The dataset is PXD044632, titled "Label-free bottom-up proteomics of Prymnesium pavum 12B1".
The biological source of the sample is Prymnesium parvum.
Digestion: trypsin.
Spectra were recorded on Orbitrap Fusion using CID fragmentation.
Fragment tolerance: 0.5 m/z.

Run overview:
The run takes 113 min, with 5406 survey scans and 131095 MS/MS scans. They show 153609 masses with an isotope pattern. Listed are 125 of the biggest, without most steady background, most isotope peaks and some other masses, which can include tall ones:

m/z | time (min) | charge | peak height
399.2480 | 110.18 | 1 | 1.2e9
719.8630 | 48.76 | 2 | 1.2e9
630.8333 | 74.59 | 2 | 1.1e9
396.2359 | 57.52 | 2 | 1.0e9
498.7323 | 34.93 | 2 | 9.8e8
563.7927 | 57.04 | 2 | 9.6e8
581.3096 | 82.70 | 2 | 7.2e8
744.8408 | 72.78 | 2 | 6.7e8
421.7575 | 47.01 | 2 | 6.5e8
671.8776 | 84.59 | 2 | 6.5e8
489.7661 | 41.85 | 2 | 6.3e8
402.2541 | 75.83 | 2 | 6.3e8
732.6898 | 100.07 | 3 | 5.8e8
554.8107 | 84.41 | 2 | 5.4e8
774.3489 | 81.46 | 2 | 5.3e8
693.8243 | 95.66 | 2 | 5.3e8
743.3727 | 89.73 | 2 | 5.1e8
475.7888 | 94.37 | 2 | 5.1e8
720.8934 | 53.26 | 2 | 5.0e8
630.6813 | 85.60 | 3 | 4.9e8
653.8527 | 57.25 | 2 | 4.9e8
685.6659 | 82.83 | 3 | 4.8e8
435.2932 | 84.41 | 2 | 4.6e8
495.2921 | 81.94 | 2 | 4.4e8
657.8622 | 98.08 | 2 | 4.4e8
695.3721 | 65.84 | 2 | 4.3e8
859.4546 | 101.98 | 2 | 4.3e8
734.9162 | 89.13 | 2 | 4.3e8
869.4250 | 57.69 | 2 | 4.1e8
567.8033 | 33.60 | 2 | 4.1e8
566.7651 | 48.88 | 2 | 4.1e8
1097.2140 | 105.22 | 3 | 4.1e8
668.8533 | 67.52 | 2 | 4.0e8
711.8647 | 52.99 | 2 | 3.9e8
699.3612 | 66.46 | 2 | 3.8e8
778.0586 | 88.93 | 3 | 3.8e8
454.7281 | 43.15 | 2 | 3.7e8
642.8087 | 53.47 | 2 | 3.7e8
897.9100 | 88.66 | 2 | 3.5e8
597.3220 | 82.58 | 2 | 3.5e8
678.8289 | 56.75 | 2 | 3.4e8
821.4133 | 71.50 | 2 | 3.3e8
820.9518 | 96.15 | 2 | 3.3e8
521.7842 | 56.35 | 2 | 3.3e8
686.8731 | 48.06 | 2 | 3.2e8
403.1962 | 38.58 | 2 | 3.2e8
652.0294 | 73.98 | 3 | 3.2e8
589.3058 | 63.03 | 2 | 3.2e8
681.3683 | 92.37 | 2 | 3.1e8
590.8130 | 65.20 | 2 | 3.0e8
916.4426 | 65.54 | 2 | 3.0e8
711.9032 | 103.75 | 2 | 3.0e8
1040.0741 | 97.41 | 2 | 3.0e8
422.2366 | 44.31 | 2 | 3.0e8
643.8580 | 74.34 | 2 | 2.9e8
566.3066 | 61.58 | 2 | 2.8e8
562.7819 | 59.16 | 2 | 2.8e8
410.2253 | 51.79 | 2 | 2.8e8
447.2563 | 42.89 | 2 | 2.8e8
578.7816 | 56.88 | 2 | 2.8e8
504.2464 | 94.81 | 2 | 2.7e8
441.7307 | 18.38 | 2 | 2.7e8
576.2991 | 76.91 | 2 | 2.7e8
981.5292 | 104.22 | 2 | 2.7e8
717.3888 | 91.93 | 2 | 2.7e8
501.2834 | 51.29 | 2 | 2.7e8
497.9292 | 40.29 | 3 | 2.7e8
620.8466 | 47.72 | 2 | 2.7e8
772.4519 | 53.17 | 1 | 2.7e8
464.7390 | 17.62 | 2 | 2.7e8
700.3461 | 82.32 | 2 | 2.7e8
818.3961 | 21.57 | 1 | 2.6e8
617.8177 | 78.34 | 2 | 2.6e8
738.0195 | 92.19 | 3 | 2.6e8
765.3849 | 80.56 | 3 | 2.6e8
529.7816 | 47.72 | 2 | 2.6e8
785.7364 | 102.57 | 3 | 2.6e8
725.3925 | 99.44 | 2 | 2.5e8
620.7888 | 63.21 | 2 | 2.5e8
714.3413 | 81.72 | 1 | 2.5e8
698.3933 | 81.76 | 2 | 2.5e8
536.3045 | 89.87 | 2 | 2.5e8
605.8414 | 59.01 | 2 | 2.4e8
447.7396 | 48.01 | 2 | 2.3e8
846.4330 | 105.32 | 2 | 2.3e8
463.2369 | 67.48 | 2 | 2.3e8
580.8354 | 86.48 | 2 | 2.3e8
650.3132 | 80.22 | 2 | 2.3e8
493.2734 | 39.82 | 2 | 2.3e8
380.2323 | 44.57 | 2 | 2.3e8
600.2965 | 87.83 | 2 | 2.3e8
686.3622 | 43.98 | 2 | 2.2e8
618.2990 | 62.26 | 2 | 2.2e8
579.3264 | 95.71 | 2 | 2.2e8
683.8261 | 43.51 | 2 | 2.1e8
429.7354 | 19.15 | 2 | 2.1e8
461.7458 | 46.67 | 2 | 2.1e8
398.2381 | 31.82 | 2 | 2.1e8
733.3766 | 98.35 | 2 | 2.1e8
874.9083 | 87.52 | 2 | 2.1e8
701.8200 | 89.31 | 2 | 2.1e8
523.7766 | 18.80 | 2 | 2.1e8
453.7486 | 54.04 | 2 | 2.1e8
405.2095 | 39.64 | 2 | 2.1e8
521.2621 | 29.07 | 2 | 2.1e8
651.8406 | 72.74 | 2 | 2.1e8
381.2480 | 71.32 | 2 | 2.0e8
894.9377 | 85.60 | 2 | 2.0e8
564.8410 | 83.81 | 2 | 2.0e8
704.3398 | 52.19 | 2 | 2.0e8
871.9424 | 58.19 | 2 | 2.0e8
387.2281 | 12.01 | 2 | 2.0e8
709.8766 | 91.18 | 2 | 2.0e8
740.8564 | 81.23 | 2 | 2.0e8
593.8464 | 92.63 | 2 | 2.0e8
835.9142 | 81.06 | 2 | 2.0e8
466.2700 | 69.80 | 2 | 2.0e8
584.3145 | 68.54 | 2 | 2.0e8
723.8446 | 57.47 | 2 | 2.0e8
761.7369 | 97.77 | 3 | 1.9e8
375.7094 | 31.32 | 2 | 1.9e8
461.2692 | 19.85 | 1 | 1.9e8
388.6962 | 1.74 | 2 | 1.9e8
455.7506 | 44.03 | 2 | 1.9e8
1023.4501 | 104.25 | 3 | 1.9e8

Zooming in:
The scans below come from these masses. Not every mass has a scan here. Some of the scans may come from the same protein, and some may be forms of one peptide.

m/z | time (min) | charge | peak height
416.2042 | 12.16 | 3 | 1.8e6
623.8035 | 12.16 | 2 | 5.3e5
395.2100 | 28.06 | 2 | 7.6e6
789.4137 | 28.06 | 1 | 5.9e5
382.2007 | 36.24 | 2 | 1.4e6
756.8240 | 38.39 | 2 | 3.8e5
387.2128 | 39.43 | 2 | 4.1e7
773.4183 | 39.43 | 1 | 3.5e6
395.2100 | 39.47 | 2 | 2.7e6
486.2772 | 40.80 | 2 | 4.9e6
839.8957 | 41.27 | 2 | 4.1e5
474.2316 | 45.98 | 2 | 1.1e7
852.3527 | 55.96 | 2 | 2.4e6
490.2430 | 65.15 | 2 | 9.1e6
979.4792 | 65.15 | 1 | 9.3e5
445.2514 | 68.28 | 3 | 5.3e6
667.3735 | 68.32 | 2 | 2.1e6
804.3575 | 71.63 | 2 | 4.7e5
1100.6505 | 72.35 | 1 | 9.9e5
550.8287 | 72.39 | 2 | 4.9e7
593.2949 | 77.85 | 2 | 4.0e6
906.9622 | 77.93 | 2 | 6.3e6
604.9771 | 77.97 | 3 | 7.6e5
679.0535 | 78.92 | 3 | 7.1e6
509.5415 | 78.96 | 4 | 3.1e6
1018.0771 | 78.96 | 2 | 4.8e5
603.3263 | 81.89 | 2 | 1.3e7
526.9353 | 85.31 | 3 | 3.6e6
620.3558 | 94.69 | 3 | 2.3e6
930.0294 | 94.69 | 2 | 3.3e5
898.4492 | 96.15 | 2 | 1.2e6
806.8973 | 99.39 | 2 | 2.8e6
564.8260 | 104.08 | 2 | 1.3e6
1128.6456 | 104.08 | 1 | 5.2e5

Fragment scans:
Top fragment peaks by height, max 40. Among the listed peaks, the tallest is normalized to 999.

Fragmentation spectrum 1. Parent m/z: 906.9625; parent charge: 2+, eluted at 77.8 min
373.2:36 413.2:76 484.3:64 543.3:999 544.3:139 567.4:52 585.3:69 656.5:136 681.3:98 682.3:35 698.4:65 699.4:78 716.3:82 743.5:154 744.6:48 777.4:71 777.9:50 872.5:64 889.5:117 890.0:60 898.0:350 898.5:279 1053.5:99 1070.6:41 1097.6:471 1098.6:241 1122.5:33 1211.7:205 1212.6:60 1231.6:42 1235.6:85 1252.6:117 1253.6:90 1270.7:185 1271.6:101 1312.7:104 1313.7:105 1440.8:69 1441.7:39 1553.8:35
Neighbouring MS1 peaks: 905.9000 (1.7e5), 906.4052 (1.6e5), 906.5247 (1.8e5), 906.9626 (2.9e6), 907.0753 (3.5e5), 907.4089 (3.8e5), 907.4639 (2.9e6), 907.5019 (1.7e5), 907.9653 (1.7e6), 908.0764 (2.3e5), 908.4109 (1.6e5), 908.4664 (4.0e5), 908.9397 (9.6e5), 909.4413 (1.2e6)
Match: QMLGATNPQESLPGTIR
Reliability: 0.99
Could also be: none
From: Nucleoside diphosphate kinase (AB1Y20_022217, A0AB34JIY9)
Annotation: 543.3: y5; 656.5: y6; 743.5: y7; 872.5: y8; 1097.6: y10; 1211.7: y11; 1312.7: y12; 1440.8: y14; 1553.8: y15; 777.4: y15(2+); 373.2: b3; 716.3: b7; 1070.6: b10; 1270.7: b12; 413.2: b4-17; 484.3: b5-17; 585.3: b6-17; 698.4: b7-18; 699.4: b7-17; 1053.5: b10-17; 1252.6: b12-18; 898.0: precursor-18(2+); 544.3: y5+i; 744.6: y7+i; 1098.6: y10+i; 1212.6: y11+i; 1271.6: b12+i; 1313.7: y12+i; 1441.7: y14+i

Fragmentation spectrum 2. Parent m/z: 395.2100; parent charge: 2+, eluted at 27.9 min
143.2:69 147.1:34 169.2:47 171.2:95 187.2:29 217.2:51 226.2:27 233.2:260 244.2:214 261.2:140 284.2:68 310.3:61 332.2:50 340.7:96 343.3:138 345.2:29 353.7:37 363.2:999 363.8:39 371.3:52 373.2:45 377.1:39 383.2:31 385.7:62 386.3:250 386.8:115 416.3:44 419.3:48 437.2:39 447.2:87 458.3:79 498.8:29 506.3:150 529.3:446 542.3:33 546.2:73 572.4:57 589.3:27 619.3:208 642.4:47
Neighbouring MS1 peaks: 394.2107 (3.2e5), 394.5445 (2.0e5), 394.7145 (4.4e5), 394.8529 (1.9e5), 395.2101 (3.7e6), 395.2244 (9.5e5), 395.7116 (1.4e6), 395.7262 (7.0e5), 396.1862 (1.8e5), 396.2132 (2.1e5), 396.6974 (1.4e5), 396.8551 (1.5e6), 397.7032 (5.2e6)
Match: M[Oxidation]LADVPK
Reliability: 0.99
Could also be: none
From: 40S ribosomal protein S25 (AB1Y20_011344, A0AB34IMA9)
Annotation: 147.1: y1; 244.2: y2; 343.3: y3; 458.3: y4; 529.3: y5; 642.4: y6; 261.2: b2; 332.2: b3; 447.2: b4; 546.2: b5; 226.2: y2-18; 233.2: a2; 386.3: precursor-18(2+)

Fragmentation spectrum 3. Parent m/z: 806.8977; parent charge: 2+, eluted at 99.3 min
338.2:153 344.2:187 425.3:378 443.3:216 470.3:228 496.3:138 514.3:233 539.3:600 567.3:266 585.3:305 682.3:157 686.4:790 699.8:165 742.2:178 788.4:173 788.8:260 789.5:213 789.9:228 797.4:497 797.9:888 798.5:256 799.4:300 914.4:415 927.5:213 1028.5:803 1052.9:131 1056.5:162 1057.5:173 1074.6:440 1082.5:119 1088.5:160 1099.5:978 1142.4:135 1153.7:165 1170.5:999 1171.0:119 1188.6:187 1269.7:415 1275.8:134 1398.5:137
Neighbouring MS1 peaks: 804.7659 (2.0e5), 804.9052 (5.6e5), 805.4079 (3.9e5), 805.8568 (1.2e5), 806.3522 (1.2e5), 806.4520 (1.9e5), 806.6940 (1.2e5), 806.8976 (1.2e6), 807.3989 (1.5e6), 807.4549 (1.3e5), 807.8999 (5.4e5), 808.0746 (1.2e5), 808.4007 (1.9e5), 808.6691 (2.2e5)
Match: TLEVAANDLFNSYR
Reliability: 0.99
Could also be: none
From: F-actin-capping protein subunit beta (AB1Y20_017676, A0AB34JP52)
Annotation: 338.2: y2; 425.3: y3; 539.3: y4; 686.4: y5; 799.4: y6; 914.4: y7; 1028.5: y8; 1099.5: y9; 1170.5: y10; 1269.7: y11; 699.8: y12(2+); 344.2: b3; 443.3: b4; 514.3: b5; 585.3: b6; 927.5: b9; 1074.6: b10; 1188.6: b11; 1082.5: y9-17; 496.3: b5-18; 567.3: b6-18; 682.3: b7-17; 1056.5: b10-18; 1057.5: b10-17; 797.9: precursor-18(2+)

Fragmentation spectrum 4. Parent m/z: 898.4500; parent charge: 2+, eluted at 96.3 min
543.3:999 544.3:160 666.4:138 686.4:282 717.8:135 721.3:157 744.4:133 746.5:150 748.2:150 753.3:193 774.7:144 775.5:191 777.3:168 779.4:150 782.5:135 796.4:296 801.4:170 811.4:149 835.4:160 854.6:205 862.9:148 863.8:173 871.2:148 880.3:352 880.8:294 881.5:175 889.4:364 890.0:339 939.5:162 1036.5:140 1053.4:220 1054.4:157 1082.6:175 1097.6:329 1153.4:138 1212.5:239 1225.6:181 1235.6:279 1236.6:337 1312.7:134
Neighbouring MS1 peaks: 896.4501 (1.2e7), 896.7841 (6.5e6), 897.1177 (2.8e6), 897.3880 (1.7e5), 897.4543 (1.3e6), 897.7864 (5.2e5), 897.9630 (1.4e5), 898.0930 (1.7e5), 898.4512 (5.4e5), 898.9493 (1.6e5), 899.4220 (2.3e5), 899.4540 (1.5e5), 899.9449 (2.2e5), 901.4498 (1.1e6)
Against scan 1, the neutral mass is about 17.02 Da lighter. The peaks in common include scan 1's y5, y10 and y12. Shifted by that mass: scan 1's b10 to 1053.4.
Match: [Gln->pyro-Glu]-QMLGATNPQESLPGTIR
Reliability: 0.90
Could also be: none
From: Nucleoside diphosphate kinase (AB1Y20_022217, A0AB34JIY9)
Annotation: 543.3: y5; 1097.6: y10; 1312.7: y12; 796.4: b8; 1053.4: b10; 854.6: y8-18; 779.4: b8-17; 1036.5: b10-17; 1235.6: b12-18; 1236.6: b12-17; 889.4: precursor-18(2+); 544.3: y5+i; 1054.4: b10+i

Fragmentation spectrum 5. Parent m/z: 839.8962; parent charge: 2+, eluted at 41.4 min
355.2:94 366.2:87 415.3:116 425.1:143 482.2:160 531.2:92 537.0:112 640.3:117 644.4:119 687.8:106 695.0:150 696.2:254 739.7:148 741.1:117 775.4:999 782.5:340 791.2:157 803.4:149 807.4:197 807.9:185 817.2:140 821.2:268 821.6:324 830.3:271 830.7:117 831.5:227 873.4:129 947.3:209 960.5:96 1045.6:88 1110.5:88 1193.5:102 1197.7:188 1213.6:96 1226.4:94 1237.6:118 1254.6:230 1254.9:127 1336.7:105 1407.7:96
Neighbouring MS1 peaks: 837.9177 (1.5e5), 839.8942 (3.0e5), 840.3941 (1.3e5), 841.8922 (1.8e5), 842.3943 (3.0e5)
Match: SLSHGSYNNNYVARP
Reliability: 0.99
Could also be: none
From: Tetraspanin (AB1Y20_003847, A0AB34J7U0)
Annotation: 947.3: y8; 1110.5: y9; 1197.7: y10; 1254.6: y11; 739.7: y13(2+); 425.1: b4; 482.2: b5; 960.5: b9; 1237.6: b11; 1336.7: b12; 1407.7: b13; 782.5: b14(2+); 830.7: precursor-18(2+)

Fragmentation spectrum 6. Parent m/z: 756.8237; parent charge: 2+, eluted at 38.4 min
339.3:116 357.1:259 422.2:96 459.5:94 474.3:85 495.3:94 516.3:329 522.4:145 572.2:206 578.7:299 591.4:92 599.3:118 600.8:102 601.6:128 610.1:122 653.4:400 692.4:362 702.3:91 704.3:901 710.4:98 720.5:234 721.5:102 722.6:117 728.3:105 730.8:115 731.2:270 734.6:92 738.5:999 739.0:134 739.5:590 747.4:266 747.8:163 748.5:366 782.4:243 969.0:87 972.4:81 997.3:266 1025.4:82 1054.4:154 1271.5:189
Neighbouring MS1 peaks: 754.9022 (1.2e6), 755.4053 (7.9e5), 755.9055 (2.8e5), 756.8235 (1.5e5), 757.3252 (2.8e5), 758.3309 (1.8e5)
Match: [Acetyl]-AQDMNEEHGGNIR
Reliability: 0.99
Could also be: none
From: PHD-type domain-containing protein (AB1Y20_001259, A0AB34KBJ3)
Annotation: 516.3: y5; 653.4: y6; 782.4: y7; 1025.4: y9; 578.7: y10(2+); 1271.5: y11; 357.1: b3; 731.2: b6; 997.3: b8; 1054.4: b9; 339.3: b3-18; 747.8: precursor-18(2+)

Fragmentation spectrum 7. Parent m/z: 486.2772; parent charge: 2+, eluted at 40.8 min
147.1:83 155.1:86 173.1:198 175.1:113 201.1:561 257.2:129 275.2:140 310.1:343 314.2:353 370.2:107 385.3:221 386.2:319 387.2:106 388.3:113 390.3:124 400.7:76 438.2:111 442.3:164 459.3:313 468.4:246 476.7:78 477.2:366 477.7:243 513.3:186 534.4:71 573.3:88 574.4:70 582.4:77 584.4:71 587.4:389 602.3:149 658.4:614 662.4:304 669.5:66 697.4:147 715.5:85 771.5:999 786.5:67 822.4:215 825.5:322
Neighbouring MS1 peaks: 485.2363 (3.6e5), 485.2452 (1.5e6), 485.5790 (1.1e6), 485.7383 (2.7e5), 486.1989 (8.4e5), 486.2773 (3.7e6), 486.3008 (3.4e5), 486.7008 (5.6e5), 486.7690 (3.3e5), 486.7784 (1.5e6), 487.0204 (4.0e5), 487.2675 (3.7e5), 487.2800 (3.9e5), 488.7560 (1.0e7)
Match: AELAQALQK
Reliability: 0.99
Could also be: none
From: F-actin-capping protein subunit beta (AB1Y20_017676, A0AB34JP52)
Annotation: 147.1: y1; 275.2: y2; 388.3: y3; 459.3: y4; 587.4: y5; 658.4: y6; 771.5: y7; 386.2: y7(2+); 201.1: b2; 314.2: b3; 385.3: b4; 513.3: b5; 584.4: b6; 697.4: b7; 825.5: b8; 257.2: y2-18; 370.2: y3-18; 173.1: a2; 669.5: a7; 477.2: precursor-18(2+)

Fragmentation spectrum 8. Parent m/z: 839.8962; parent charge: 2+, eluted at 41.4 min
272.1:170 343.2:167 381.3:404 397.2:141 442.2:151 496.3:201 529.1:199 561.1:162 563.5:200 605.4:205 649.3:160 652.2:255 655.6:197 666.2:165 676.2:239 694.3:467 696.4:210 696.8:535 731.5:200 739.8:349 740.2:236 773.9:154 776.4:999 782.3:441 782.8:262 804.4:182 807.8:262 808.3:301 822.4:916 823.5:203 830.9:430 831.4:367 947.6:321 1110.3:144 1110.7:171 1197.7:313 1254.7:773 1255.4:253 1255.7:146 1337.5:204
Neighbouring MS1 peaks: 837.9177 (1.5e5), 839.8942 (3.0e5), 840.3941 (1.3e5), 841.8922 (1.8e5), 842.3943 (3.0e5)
Same precursor as scan 5 and at about the same time. Recurring here: scan 5's y8, y9, y10, y11 and y13(2+).
Match: SLSHGSYNNNYVARP
Reliability: 0.99
Could also be: none
From: Tetraspanin (AB1Y20_003847, A0AB34J7U0)
Annotation: 272.1: y2; 343.2: y3; 442.2: y4; 605.4: y5; 947.6: y8; 1110.7: y9; 1197.7: y10; 1254.7: y11; 696.8: y12(2+); 739.8: y13(2+); 397.2: a4; 830.9: precursor-18(2+)

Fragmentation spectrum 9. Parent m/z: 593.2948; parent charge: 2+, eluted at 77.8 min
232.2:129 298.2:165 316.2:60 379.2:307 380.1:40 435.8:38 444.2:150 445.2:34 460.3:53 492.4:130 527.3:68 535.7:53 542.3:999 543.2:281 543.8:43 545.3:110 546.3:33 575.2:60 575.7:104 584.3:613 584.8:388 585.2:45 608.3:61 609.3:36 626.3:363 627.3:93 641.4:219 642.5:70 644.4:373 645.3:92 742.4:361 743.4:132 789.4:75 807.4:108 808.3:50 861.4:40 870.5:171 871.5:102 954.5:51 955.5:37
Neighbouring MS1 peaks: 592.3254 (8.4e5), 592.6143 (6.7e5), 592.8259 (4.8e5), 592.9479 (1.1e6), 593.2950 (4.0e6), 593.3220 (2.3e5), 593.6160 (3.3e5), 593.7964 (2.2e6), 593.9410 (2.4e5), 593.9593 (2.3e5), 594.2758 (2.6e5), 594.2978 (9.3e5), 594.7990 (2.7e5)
Match: DSLQTVYFGR
Reliability: 0.99
Could also be: none
From: F-actin-capping protein subunit beta (AB1Y20_017676, A0AB34JP52)
Annotation: 232.2: y2; 379.2: y3; 542.3: y4; 641.4: y5; 742.4: y6; 870.5: y7; 435.8: y7(2+); 492.4: y8(2+); 316.2: b3; 444.2: b4; 545.3: b5; 644.4: b6; 807.4: b7; 954.5: b8; 298.2: b3-18; 626.3: b6-18; 789.4: b7-18; 584.3: precursor-18(2+); 380.1: y3+i; 445.2: b4+i; 543.2: y4+i; 546.3: b5+i; 642.5: y5+i; 645.3: b6+i; 743.4: y6+i; 808.3: b7+i; 871.5: y7+i; 955.5: b8+i

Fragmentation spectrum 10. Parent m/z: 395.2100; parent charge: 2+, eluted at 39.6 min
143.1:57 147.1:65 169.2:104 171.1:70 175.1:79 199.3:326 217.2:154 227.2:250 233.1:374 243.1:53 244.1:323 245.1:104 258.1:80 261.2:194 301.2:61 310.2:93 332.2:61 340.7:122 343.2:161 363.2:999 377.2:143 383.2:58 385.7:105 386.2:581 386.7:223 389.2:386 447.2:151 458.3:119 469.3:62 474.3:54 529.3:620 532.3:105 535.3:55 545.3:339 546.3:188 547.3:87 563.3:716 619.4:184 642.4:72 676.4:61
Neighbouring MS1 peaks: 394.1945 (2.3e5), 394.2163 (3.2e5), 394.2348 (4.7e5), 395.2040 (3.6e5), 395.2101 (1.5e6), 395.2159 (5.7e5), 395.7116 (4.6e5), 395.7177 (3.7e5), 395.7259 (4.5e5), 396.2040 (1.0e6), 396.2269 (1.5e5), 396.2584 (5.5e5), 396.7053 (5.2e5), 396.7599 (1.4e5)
The same precursor as scan 2, but 12 min later. Shared peaks include scan 2's b3, b4, y1, y2, y3, y4, y5 and y6.
Match: M[Oxidation]LADVPK
Reliability: 0.99
Could also be: none
From: 40S ribosomal protein S25 (AB1Y20_011344, A0AB34IMA9)
Annotation: 147.1: y1; 244.1: y2; 343.2: y3; 458.3: y4; 529.3: y5; 642.4: y6; 261.2: b2; 332.2: b3; 447.2: b4; 227.2: y2-17; 243.1: b2-18; 233.1: a2; 386.2: precursor-18(2+)

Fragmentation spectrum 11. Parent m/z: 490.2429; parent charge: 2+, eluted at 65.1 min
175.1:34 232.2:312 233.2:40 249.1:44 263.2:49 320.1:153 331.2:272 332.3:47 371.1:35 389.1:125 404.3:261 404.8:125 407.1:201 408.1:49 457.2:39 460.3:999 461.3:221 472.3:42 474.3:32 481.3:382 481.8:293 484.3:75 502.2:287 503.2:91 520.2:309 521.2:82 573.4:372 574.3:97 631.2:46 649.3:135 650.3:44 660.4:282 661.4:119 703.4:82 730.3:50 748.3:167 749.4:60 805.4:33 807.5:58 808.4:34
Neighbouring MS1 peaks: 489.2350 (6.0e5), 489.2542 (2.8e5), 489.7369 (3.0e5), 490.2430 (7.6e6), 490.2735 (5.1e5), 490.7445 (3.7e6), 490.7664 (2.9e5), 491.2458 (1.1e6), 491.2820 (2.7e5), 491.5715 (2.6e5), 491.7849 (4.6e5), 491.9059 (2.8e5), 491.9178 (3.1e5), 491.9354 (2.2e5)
Match: GDFSIEVGR
Reliability: 0.99
Could also be: none
From: Nucleoside diphosphate kinase (AB1Y20_022217, A0AB34JIY9)
Annotation: 175.1: y1; 232.2: y2; 331.2: y3; 460.3: y4; 573.4: y5; 660.4: y6; 807.5: y7; 404.3: y7(2+); 320.1: b3; 407.1: b4; 520.2: b5; 649.3: b6; 748.3: b7; 805.4: b8; 389.1: b4-18; 502.2: b5-18; 631.2: b6-18; 730.3: b7-18; 481.3: precursor-18(2+); 408.1: b4+i; 461.3: y4+i; 503.2: b5-18+i; 521.2: b5+i; 574.3: y5+i; 650.3: b6+i; 661.4: y6+i; 749.4: b7+i; 808.4: y7+i

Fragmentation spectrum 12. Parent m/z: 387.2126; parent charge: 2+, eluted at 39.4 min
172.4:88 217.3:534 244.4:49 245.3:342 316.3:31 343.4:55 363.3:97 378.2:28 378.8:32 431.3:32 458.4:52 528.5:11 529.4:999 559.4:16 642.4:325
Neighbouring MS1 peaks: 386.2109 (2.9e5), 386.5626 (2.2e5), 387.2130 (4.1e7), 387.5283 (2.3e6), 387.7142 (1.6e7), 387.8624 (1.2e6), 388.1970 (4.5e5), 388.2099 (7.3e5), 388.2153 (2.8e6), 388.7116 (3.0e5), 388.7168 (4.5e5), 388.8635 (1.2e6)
Relative to scan 2, the neutral mass is about 15.99 Da lighter. Recurring here: that scan's y2, y3, y4, y5 and y6. Moved by the same mass: scan 2's b2 to 245.3, b3 to 316.3, b4 to 431.3.
Match: MLADVPK
Reliability: 0.99
Could also be: none
From: 40S ribosomal protein S25 (AB1Y20_011344, A0AB34IMA9)
Annotation: 244.4: y2; 343.4: y3; 458.4: y4; 529.4: y5; 642.4: y6; 245.3: b2; 316.3: b3; 431.3: b4; 217.3: a2; 378.2: precursor-18(2+)

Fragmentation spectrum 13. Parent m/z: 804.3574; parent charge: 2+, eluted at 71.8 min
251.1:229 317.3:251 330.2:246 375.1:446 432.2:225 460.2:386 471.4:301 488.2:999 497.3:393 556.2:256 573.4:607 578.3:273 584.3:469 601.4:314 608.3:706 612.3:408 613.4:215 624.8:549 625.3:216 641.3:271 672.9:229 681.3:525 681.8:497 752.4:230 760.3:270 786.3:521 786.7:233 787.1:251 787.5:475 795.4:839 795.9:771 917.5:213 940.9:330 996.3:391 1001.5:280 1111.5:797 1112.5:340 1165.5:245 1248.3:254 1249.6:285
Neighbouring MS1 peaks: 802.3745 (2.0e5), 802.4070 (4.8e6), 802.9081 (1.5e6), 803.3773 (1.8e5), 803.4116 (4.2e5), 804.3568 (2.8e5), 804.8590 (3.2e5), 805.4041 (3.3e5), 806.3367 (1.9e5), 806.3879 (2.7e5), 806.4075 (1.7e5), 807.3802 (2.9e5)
Match: FVLHDWSDSDC[Carbamidomethyl]VK
Reliability: 0.99
Could also be: none
From: O-methyltransferase C-terminal domain-containing protein (AB1Y20_009594, A0AB34K5E3)
Annotation: 608.3: y5; 996.3: y8; 1111.5: y9; 556.2: y9(2+); 624.8: y10(2+); 681.3: y11(2+); 497.3: b4; 612.3: b5; 584.3: a5; 795.4: precursor-18(2+); 613.4: b5+i; 1112.5: y9+i

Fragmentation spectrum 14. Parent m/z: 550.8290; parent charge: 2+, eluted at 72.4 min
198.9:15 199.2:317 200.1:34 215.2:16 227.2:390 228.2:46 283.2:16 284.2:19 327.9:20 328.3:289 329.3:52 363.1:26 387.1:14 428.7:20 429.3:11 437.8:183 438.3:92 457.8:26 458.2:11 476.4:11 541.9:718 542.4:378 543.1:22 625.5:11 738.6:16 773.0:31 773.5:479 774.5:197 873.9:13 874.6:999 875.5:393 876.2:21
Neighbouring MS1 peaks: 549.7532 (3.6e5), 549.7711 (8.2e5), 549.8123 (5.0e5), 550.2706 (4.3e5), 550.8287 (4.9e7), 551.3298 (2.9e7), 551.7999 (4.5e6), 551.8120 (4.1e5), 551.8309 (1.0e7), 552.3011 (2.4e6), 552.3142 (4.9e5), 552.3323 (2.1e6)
Match: LITPSIISEK
Reliability: 0.90
Could also be: none
From: 40S ribosomal protein S25 (AB1Y20_011344, A0AB34IMA9)
Annotation: 363.1: y3; 773.5: y7; 874.6: y8; 437.8: y8(2+); 227.2: b2; 328.3: b3; 199.2: a2; 541.9: precursor-18(2+); 774.5: y7+i; 875.5: y8+i

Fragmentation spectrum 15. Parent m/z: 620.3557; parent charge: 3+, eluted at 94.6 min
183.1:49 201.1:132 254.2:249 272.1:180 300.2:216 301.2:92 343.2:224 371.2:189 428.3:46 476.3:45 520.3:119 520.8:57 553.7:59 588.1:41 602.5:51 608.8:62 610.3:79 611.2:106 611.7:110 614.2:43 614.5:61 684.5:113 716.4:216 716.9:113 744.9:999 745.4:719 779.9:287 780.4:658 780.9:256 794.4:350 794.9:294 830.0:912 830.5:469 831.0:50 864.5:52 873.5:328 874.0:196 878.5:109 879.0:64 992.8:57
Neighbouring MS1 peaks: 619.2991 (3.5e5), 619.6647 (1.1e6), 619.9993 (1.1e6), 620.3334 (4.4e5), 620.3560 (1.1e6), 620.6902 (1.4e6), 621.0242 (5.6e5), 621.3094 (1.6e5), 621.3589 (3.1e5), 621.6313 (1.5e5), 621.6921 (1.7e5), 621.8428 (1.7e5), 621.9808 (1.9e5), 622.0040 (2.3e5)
Match: LSAVGGSFLETLPAQLKK
Reliability: 0.90
Could also be: none
From: O-methyltransferase C-terminal domain-containing protein (AB1Y20_009594, A0AB34K5E3)
Annotation: 684.5: y6; 716.4: y13(2+); 744.9: y14(2+); 794.4: y15(2+); 830.0: y16(2+); 553.7: y16(3+); 873.5: y17(2+); 201.1: b2; 272.1: b3; 371.2: b4; 428.3: b5; 864.5: y17-18(2+); 183.1: b2-18; 254.2: b3-18; 614.5: precursor-18(3+)

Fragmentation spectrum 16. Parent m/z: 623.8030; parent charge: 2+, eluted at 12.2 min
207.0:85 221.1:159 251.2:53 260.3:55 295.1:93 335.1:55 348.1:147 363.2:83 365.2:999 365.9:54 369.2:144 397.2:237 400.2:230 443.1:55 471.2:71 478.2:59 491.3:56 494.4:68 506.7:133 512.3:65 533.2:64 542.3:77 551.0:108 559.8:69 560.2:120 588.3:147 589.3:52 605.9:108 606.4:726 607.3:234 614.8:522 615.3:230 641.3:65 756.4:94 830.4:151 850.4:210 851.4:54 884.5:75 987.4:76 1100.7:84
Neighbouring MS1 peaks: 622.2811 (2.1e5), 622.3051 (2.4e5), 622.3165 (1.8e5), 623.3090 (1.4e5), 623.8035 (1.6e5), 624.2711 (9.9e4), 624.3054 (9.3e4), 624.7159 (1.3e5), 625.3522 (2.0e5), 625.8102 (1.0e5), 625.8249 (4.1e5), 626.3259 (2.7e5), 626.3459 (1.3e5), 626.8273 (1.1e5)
Match: YAGAKDEDHLK
Reliability: 0.99
Could also be: none
From: F-actin-capping protein subunit beta (AB1Y20_017676, A0AB34JP52)
Annotation: 260.3: y2; 397.2: y3; 512.3: y4; 641.3: y5; 756.4: y6; 884.5: y7; 478.2: y8(2+); 506.7: y9(2+); 363.2: b4; 491.3: b5; 606.4: b6; 850.4: b8; 987.4: b9; 1100.7: b10; 551.0: b10(2+); 588.3: b6-18; 335.1: a4; 614.8: precursor-18(2+); 607.3: b6+i; 851.4: b8+i

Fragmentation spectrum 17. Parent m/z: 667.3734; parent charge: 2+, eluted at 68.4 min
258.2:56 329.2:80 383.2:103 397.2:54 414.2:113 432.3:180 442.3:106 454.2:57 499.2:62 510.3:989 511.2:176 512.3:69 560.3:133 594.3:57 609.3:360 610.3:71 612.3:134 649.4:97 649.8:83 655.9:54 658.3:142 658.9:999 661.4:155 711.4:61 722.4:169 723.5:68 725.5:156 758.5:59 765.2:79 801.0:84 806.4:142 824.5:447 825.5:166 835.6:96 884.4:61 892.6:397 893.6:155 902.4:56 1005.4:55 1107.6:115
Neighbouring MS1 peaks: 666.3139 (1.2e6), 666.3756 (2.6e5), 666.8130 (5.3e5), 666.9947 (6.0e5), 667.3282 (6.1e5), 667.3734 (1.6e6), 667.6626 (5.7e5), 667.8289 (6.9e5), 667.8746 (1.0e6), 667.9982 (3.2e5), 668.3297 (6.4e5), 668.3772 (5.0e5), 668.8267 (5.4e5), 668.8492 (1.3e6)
Match: AGEAIGLLVPHEK
Reliability: 0.99
Could also be: none
From: O-methyltransferase C-terminal domain-containing protein (AB1Y20_009594, A0AB34K5E3)
Annotation: 510.3: y4; 609.3: y5; 722.4: y6; 835.6: y7; 892.6: y8; 329.2: b4; 442.3: b5; 499.2: b6; 612.3: b7; 725.5: b8; 824.5: b9; 806.4: b9-18; 414.2: a5; 658.3: precursor-18(2+); 511.2: y4+i; 610.3: y5+i; 723.5: y6+i; 825.5: b9+i; 893.6: y8+i

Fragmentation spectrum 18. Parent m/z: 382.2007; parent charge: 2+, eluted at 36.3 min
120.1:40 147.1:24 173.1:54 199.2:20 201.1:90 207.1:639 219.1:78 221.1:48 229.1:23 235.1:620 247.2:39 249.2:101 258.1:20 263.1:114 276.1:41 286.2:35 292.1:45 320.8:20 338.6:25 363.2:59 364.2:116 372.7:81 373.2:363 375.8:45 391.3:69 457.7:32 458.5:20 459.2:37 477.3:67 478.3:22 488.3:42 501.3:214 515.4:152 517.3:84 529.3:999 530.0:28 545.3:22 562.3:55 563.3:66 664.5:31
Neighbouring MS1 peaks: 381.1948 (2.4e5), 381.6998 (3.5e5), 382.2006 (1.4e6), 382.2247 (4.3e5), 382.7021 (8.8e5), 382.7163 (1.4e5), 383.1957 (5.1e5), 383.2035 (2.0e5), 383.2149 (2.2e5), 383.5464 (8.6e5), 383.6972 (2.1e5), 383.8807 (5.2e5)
Match: SFGVPEK
Reliability: 0.99
Could also be: none
From: Uncharacterized protein (AB1Y20_018061, A0AB34JR01)
Annotation: 147.1: y1; 276.1: y2; 529.3: y5; 235.1: b2; 292.1: b3; 391.3: b4; 488.3: b5; 258.1: y2-18; 207.1: a2; 363.2: a4; 120.1: immonium F

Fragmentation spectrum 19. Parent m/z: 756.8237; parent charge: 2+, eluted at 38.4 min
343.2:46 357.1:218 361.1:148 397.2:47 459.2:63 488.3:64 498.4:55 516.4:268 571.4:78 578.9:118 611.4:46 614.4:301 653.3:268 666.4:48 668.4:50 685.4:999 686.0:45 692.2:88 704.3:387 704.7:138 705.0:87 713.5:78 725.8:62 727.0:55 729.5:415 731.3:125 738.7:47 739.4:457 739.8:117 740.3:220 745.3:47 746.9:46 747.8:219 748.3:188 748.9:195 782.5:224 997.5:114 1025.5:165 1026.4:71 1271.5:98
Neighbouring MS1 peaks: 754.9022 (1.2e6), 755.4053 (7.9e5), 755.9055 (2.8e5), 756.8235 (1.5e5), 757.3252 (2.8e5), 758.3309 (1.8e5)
Same precursor as scan 6 and at about the same time. Recurring here: that scan's b6, b8, y5, y6, y7, y9, y10(2+) and y11.
Match: [Acetyl]-AQDMNEEHGGNIR
Reliability: 0.99
Could also be: none
From: PHD-type domain-containing protein (AB1Y20_001259, A0AB34KBJ3)
Annotation: 459.2: y4; 516.4: y5; 653.3: y6; 782.5: y7; 1025.5: y9; 578.9: y10(2+); 1271.5: y11; 357.1: b3; 488.3: b4; 731.3: b6; 997.5: b8; 498.4: y5-18; 747.8: precursor-18(2+)

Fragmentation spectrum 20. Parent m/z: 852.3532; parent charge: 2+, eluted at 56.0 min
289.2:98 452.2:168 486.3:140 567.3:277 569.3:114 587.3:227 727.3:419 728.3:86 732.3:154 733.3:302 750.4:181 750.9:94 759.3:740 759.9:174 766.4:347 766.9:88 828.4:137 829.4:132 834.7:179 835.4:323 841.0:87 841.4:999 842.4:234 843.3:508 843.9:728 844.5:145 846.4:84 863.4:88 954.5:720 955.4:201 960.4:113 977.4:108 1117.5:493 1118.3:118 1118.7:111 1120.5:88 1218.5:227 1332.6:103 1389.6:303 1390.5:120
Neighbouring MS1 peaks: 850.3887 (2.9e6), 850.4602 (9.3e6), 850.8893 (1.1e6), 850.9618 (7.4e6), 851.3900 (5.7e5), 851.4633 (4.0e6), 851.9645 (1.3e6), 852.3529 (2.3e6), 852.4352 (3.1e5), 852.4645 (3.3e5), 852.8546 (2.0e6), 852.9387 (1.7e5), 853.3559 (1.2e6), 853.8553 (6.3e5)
Match: DAQGNTYLNC[Carbamidomethyl]DYNR
Reliability: 0.99
Could also be: none
From: F-actin-capping protein subunit beta (AB1Y20_017676, A0AB34JP52)
Annotation: 289.2: y2; 452.2: y3; 567.3: y4; 727.3: y5; 841.4: y6; 954.5: y7; 1117.5: y8; 1218.5: y9; 1332.6: y10; 1389.6: y11; 759.3: y12(2+); 486.3: b5; 587.3: b6; 863.4: b8; 977.4: b9; 569.3: b6-18; 732.3: b7-18; 733.3: b7-17; 846.4: b8-17; 960.4: b9-17; 1120.5: b10-17; 750.4: b7 or y12-18(2+); 843.3: precursor-18(2+); 728.3: y5+i; 842.4: y6+i; 955.4: y7+i; 1118.3: y8+i; 1390.5: y11+i

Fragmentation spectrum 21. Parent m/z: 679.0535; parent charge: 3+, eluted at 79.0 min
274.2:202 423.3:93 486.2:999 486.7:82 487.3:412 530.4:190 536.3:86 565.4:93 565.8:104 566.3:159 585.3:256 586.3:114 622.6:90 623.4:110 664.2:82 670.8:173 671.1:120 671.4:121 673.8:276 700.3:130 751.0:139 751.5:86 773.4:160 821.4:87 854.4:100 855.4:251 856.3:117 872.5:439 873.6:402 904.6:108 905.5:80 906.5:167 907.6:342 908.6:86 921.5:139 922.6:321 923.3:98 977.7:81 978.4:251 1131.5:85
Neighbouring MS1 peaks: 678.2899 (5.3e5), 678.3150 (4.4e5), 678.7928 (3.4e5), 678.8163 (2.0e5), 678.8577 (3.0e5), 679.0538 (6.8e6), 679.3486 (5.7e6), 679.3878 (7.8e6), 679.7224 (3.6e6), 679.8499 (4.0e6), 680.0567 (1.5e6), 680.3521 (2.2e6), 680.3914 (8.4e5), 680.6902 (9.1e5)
Match: NLIRPILTHANQQIFTR
Reliability: 0.99
Could also be: none
From: 40S ribosomal protein S25 (AB1Y20_011344, A0AB34IMA9)
Annotation: 423.3: y3; 536.3: y4; 664.2: y5; 906.5: y7; 977.7: y8; 904.6: y15(2+); 921.5: b8; 565.4: b10(2+); 622.6: b11(2+)

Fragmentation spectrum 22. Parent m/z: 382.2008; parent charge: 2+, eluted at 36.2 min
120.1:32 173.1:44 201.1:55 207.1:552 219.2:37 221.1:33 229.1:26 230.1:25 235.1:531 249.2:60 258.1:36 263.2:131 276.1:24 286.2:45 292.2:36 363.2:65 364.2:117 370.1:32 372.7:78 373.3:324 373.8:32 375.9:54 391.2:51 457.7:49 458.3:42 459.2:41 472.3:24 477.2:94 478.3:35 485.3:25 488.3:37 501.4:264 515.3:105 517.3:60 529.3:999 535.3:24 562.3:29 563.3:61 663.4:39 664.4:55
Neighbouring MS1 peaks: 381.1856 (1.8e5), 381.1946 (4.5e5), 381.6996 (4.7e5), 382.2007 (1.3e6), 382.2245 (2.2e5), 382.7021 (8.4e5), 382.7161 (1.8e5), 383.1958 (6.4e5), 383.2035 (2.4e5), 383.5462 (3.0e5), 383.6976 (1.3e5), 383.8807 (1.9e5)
Same precursor as scan 18 and at about the same time. Recurring here: that scan's b2, b3, b4, b5, y2 and y5.
Match: SFGVPEK
Reliability: 0.98
Could also be: none
From: Uncharacterized protein (AB1Y20_018061, A0AB34JR01)
Annotation: 276.1: y2; 472.3: y4; 529.3: y5; 235.1: b2; 292.2: b3; 391.2: b4; 488.3: b5; 258.1: y2-18; 207.1: a2; 363.2: a4; 120.1: immonium F

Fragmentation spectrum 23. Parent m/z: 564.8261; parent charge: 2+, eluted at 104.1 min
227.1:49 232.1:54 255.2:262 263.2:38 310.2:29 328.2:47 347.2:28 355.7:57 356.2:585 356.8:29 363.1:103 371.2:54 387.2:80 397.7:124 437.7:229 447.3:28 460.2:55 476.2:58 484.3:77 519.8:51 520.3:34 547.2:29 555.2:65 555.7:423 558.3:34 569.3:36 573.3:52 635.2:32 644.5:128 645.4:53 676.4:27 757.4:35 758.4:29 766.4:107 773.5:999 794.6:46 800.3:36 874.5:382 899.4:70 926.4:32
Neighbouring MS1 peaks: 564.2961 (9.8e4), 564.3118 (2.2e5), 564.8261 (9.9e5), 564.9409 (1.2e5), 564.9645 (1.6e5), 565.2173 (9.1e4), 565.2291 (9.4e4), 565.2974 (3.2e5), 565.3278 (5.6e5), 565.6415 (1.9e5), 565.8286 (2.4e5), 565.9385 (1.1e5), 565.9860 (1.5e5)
Compared with scan 14, this peptide measures about 27.99 Da heavier. The peaks in common include scan 14's y3, y7, y8 and y8(2+). Moved by the same mass: scan 14's b2 to 255.2, b3 to 356.2.
Match: [Formyl]-LITPSIISEK
Reliability: 0.85
Could also be: none
From: 40S ribosomal protein S25 (AB1Y20_011344, A0AB34IMA9)
Annotation: 363.1: y3; 476.2: y4; 676.4: y6; 773.5: y7; 387.2: y7(2+); 874.5: y8; 437.7: y8(2+); 255.2: b2; 356.2: b3; 766.4: b7; 227.1: a2; 328.2: a3; 555.7: precursor-18(2+)

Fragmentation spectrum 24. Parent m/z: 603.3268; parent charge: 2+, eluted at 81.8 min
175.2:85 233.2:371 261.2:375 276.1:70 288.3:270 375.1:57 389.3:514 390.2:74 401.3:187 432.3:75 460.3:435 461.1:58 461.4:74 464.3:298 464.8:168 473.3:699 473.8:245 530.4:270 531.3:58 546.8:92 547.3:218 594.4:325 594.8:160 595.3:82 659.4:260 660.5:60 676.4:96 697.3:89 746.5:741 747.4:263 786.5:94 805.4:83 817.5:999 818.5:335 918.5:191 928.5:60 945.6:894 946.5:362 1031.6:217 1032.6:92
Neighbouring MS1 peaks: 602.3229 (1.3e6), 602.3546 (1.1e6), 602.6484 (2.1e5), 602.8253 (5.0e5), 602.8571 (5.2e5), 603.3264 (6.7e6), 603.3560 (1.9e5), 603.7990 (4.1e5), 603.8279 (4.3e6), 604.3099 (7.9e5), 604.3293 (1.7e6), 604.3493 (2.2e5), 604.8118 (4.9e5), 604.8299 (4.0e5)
Match: LFQASEELLR
Reliability: 0.99
Could also be: none
From: Nucleoside diphosphate kinase (AB1Y20_022217, A0AB34JIY9)
Annotation: 175.2: y1; 288.3: y2; 401.3: y3; 530.4: y4; 659.4: y5; 746.5: y6; 817.5: y7; 945.6: y8; 473.3: y8(2+); 546.8: y9(2+); 261.2: b2; 389.3: b3; 460.3: b4; 547.3: b5; 676.4: b6; 805.4: b7; 918.5: b8; 1031.6: b9; 928.5: y8-17; 464.3: y8-18(2+); 233.2: a2; 432.3: a4; 594.4: precursor-18(2+); 390.2: b3+i; 461.1: b4+i; 531.3: y4+i; 660.5: y5+i; 747.4: y6+i; 818.5: y7+i; 946.5: y8+i; 1032.6: b9+i

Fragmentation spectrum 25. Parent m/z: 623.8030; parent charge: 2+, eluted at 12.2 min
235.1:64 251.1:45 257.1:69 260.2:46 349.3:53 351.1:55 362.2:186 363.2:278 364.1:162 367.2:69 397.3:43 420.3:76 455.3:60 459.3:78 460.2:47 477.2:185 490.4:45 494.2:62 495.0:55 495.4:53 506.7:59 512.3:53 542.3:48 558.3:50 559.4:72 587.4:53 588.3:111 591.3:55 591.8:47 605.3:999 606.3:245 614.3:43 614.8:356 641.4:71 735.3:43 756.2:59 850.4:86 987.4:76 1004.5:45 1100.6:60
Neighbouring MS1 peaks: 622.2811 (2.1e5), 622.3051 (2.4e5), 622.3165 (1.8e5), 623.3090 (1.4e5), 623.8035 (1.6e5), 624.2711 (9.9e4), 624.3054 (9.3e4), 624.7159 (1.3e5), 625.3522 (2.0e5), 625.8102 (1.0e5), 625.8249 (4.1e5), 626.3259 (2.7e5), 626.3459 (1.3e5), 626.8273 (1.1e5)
Same precursor as scan 16 and at about the same time. The peaks in common include that scan's b8, b9, b10, y2, y3, y4, y5 and y9(2+).
Match: YAGAKDEDHLK
Reliability: 0.99
Could also be: none
From: F-actin-capping protein subunit beta (AB1Y20_017676, A0AB34JP52)
Annotation: 260.2: y2; 397.3: y3; 512.3: y4; 641.4: y5; 506.7: y9(2+); 235.1: b2; 363.2: b4; 606.3: b6; 735.3: b7; 850.4: b8; 987.4: b9; 1100.6: b10; 588.3: b6-18; 614.8: precursor-18(2+)

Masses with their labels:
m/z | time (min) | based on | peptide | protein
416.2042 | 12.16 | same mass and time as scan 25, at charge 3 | YAGAKDEDHLK | F-actin-capping protein subunit beta (A0AB34JP52)
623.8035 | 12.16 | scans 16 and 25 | YAGAKDEDHLK | F-actin-capping protein subunit beta (A0AB34JP52)
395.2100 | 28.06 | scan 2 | M[Oxidation]LADVPK | 40S ribosomal protein S25 (A0AB34IMA9)
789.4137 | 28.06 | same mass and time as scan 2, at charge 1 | M[Oxidation]LADVPK | 40S ribosomal protein S25 (A0AB34IMA9)
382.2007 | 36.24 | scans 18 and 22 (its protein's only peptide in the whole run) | SFGVPEK | Uncharacterized protein (A0AB34JR01) (rests on one peptide)
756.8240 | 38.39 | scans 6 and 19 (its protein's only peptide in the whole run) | [Acetyl]-AQDMNEEHGGNIR | PHD-type domain-containing protein (A0AB34KBJ3) (rests on one peptide)
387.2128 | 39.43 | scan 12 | MLADVPK | 40S ribosomal protein S25 (A0AB34IMA9)
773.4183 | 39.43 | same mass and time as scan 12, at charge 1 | MLADVPK | 40S ribosomal protein S25 (A0AB34IMA9)
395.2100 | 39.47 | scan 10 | M[Oxidation]LADVPK | 40S ribosomal protein S25 (A0AB34IMA9)
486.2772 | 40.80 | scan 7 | AELAQALQK | F-actin-capping protein subunit beta (A0AB34JP52)
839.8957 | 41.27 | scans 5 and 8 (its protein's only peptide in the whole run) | SLSHGSYNNNYVARP | Tetraspanin (A0AB34J7U0) (rests on one peptide)
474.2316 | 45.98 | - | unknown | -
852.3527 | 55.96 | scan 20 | DAQGNTYLNC[Carbamidomethyl]DYNR | F-actin-capping protein subunit beta (A0AB34JP52)
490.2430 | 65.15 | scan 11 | GDFSIEVGR | Nucleoside diphosphate kinase (A0AB34JIY9)
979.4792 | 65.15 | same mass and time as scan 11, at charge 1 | GDFSIEVGR | Nucleoside diphosphate kinase (A0AB34JIY9)
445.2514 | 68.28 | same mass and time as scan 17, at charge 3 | AGEAIGLLVPHEK | O-methyltransferase C-terminal domain-containing protein (A0AB34K5E3)
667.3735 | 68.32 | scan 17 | AGEAIGLLVPHEK | O-methyltransferase C-terminal domain-containing protein (A0AB34K5E3)
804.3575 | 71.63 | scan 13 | FVLHDWSDSDC[Carbamidomethyl]VK | O-methyltransferase C-terminal domain-containing protein (A0AB34K5E3)
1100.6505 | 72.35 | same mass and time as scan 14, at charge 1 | LITPSIISEK | 40S ribosomal protein S25 (A0AB34IMA9)
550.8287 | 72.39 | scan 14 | LITPSIISEK | 40S ribosomal protein S25 (A0AB34IMA9)
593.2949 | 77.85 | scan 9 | DSLQTVYFGR | F-actin-capping protein subunit beta (A0AB34JP52)
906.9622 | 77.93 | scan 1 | QMLGATNPQESLPGTIR | Nucleoside diphosphate kinase (A0AB34JIY9)
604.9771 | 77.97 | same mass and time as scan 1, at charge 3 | QMLGATNPQESLPGTIR | Nucleoside diphosphate kinase (A0AB34JIY9)
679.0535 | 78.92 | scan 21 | NLIRPILTHANQQIFTR | 40S ribosomal protein S25 (A0AB34IMA9)
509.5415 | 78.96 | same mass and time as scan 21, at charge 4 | NLIRPILTHANQQIFTR | 40S ribosomal protein S25 (A0AB34IMA9)
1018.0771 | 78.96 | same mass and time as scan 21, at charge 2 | NLIRPILTHANQQIFTR | 40S ribosomal protein S25 (A0AB34IMA9)
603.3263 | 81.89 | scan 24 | LFQASEELLR | Nucleoside diphosphate kinase (A0AB34JIY9)
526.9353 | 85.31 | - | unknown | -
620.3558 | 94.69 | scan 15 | LSAVGGSFLETLPAQLKK | O-methyltransferase C-terminal domain-containing protein (A0AB34K5E3)
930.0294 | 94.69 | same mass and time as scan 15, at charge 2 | LSAVGGSFLETLPAQLKK | O-methyltransferase C-terminal domain-containing protein (A0AB34K5E3)
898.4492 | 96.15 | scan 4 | [Gln->pyro-Glu]-QMLGATNPQESLPGTIR | Nucleoside diphosphate kinase (A0AB34JIY9)
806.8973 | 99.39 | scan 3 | TLEVAANDLFNSYR | F-actin-capping protein subunit beta (A0AB34JP52)
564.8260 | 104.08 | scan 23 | [Formyl]-LITPSIISEK | 40S ribosomal protein S25 (A0AB34IMA9)
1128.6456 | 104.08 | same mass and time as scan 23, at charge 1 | [Formyl]-LITPSIISEK | 40S ribosomal protein S25 (A0AB34IMA9)

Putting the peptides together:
- Scans 1, 4, 11 and 24: 3 peptides of Nucleoside diphosphate kinase (AB1Y20_022217, A0AB34JIY9). These scans cover residues 79-88 and 128-153 of its 191 residues.
- Scans 2, 10, 12, 14, 21 and 23: 3 peptides of 40S ribosomal protein S25 (AB1Y20_011344, A0AB34IMA9). These scans cover residues 82-88, 91-100 and 119-135 of its 139 residues.
- Scans 3, 7, 9, 16, 20 and 25: 5 peptides of F-actin-capping protein subunit beta (AB1Y20_017676, A0AB34JP52). These scans cover residues 54-67, 96-109, 210-220, 235-244 and 265-273 of its 277 residues.
- Scans 13, 15 and 17: 3 peptides of O-methyltransferase C-terminal domain-containing protein (AB1Y20_009594, A0AB34K5E3). These scans cover residues 123-135, 282-299 and 307-319 of its 404 residues.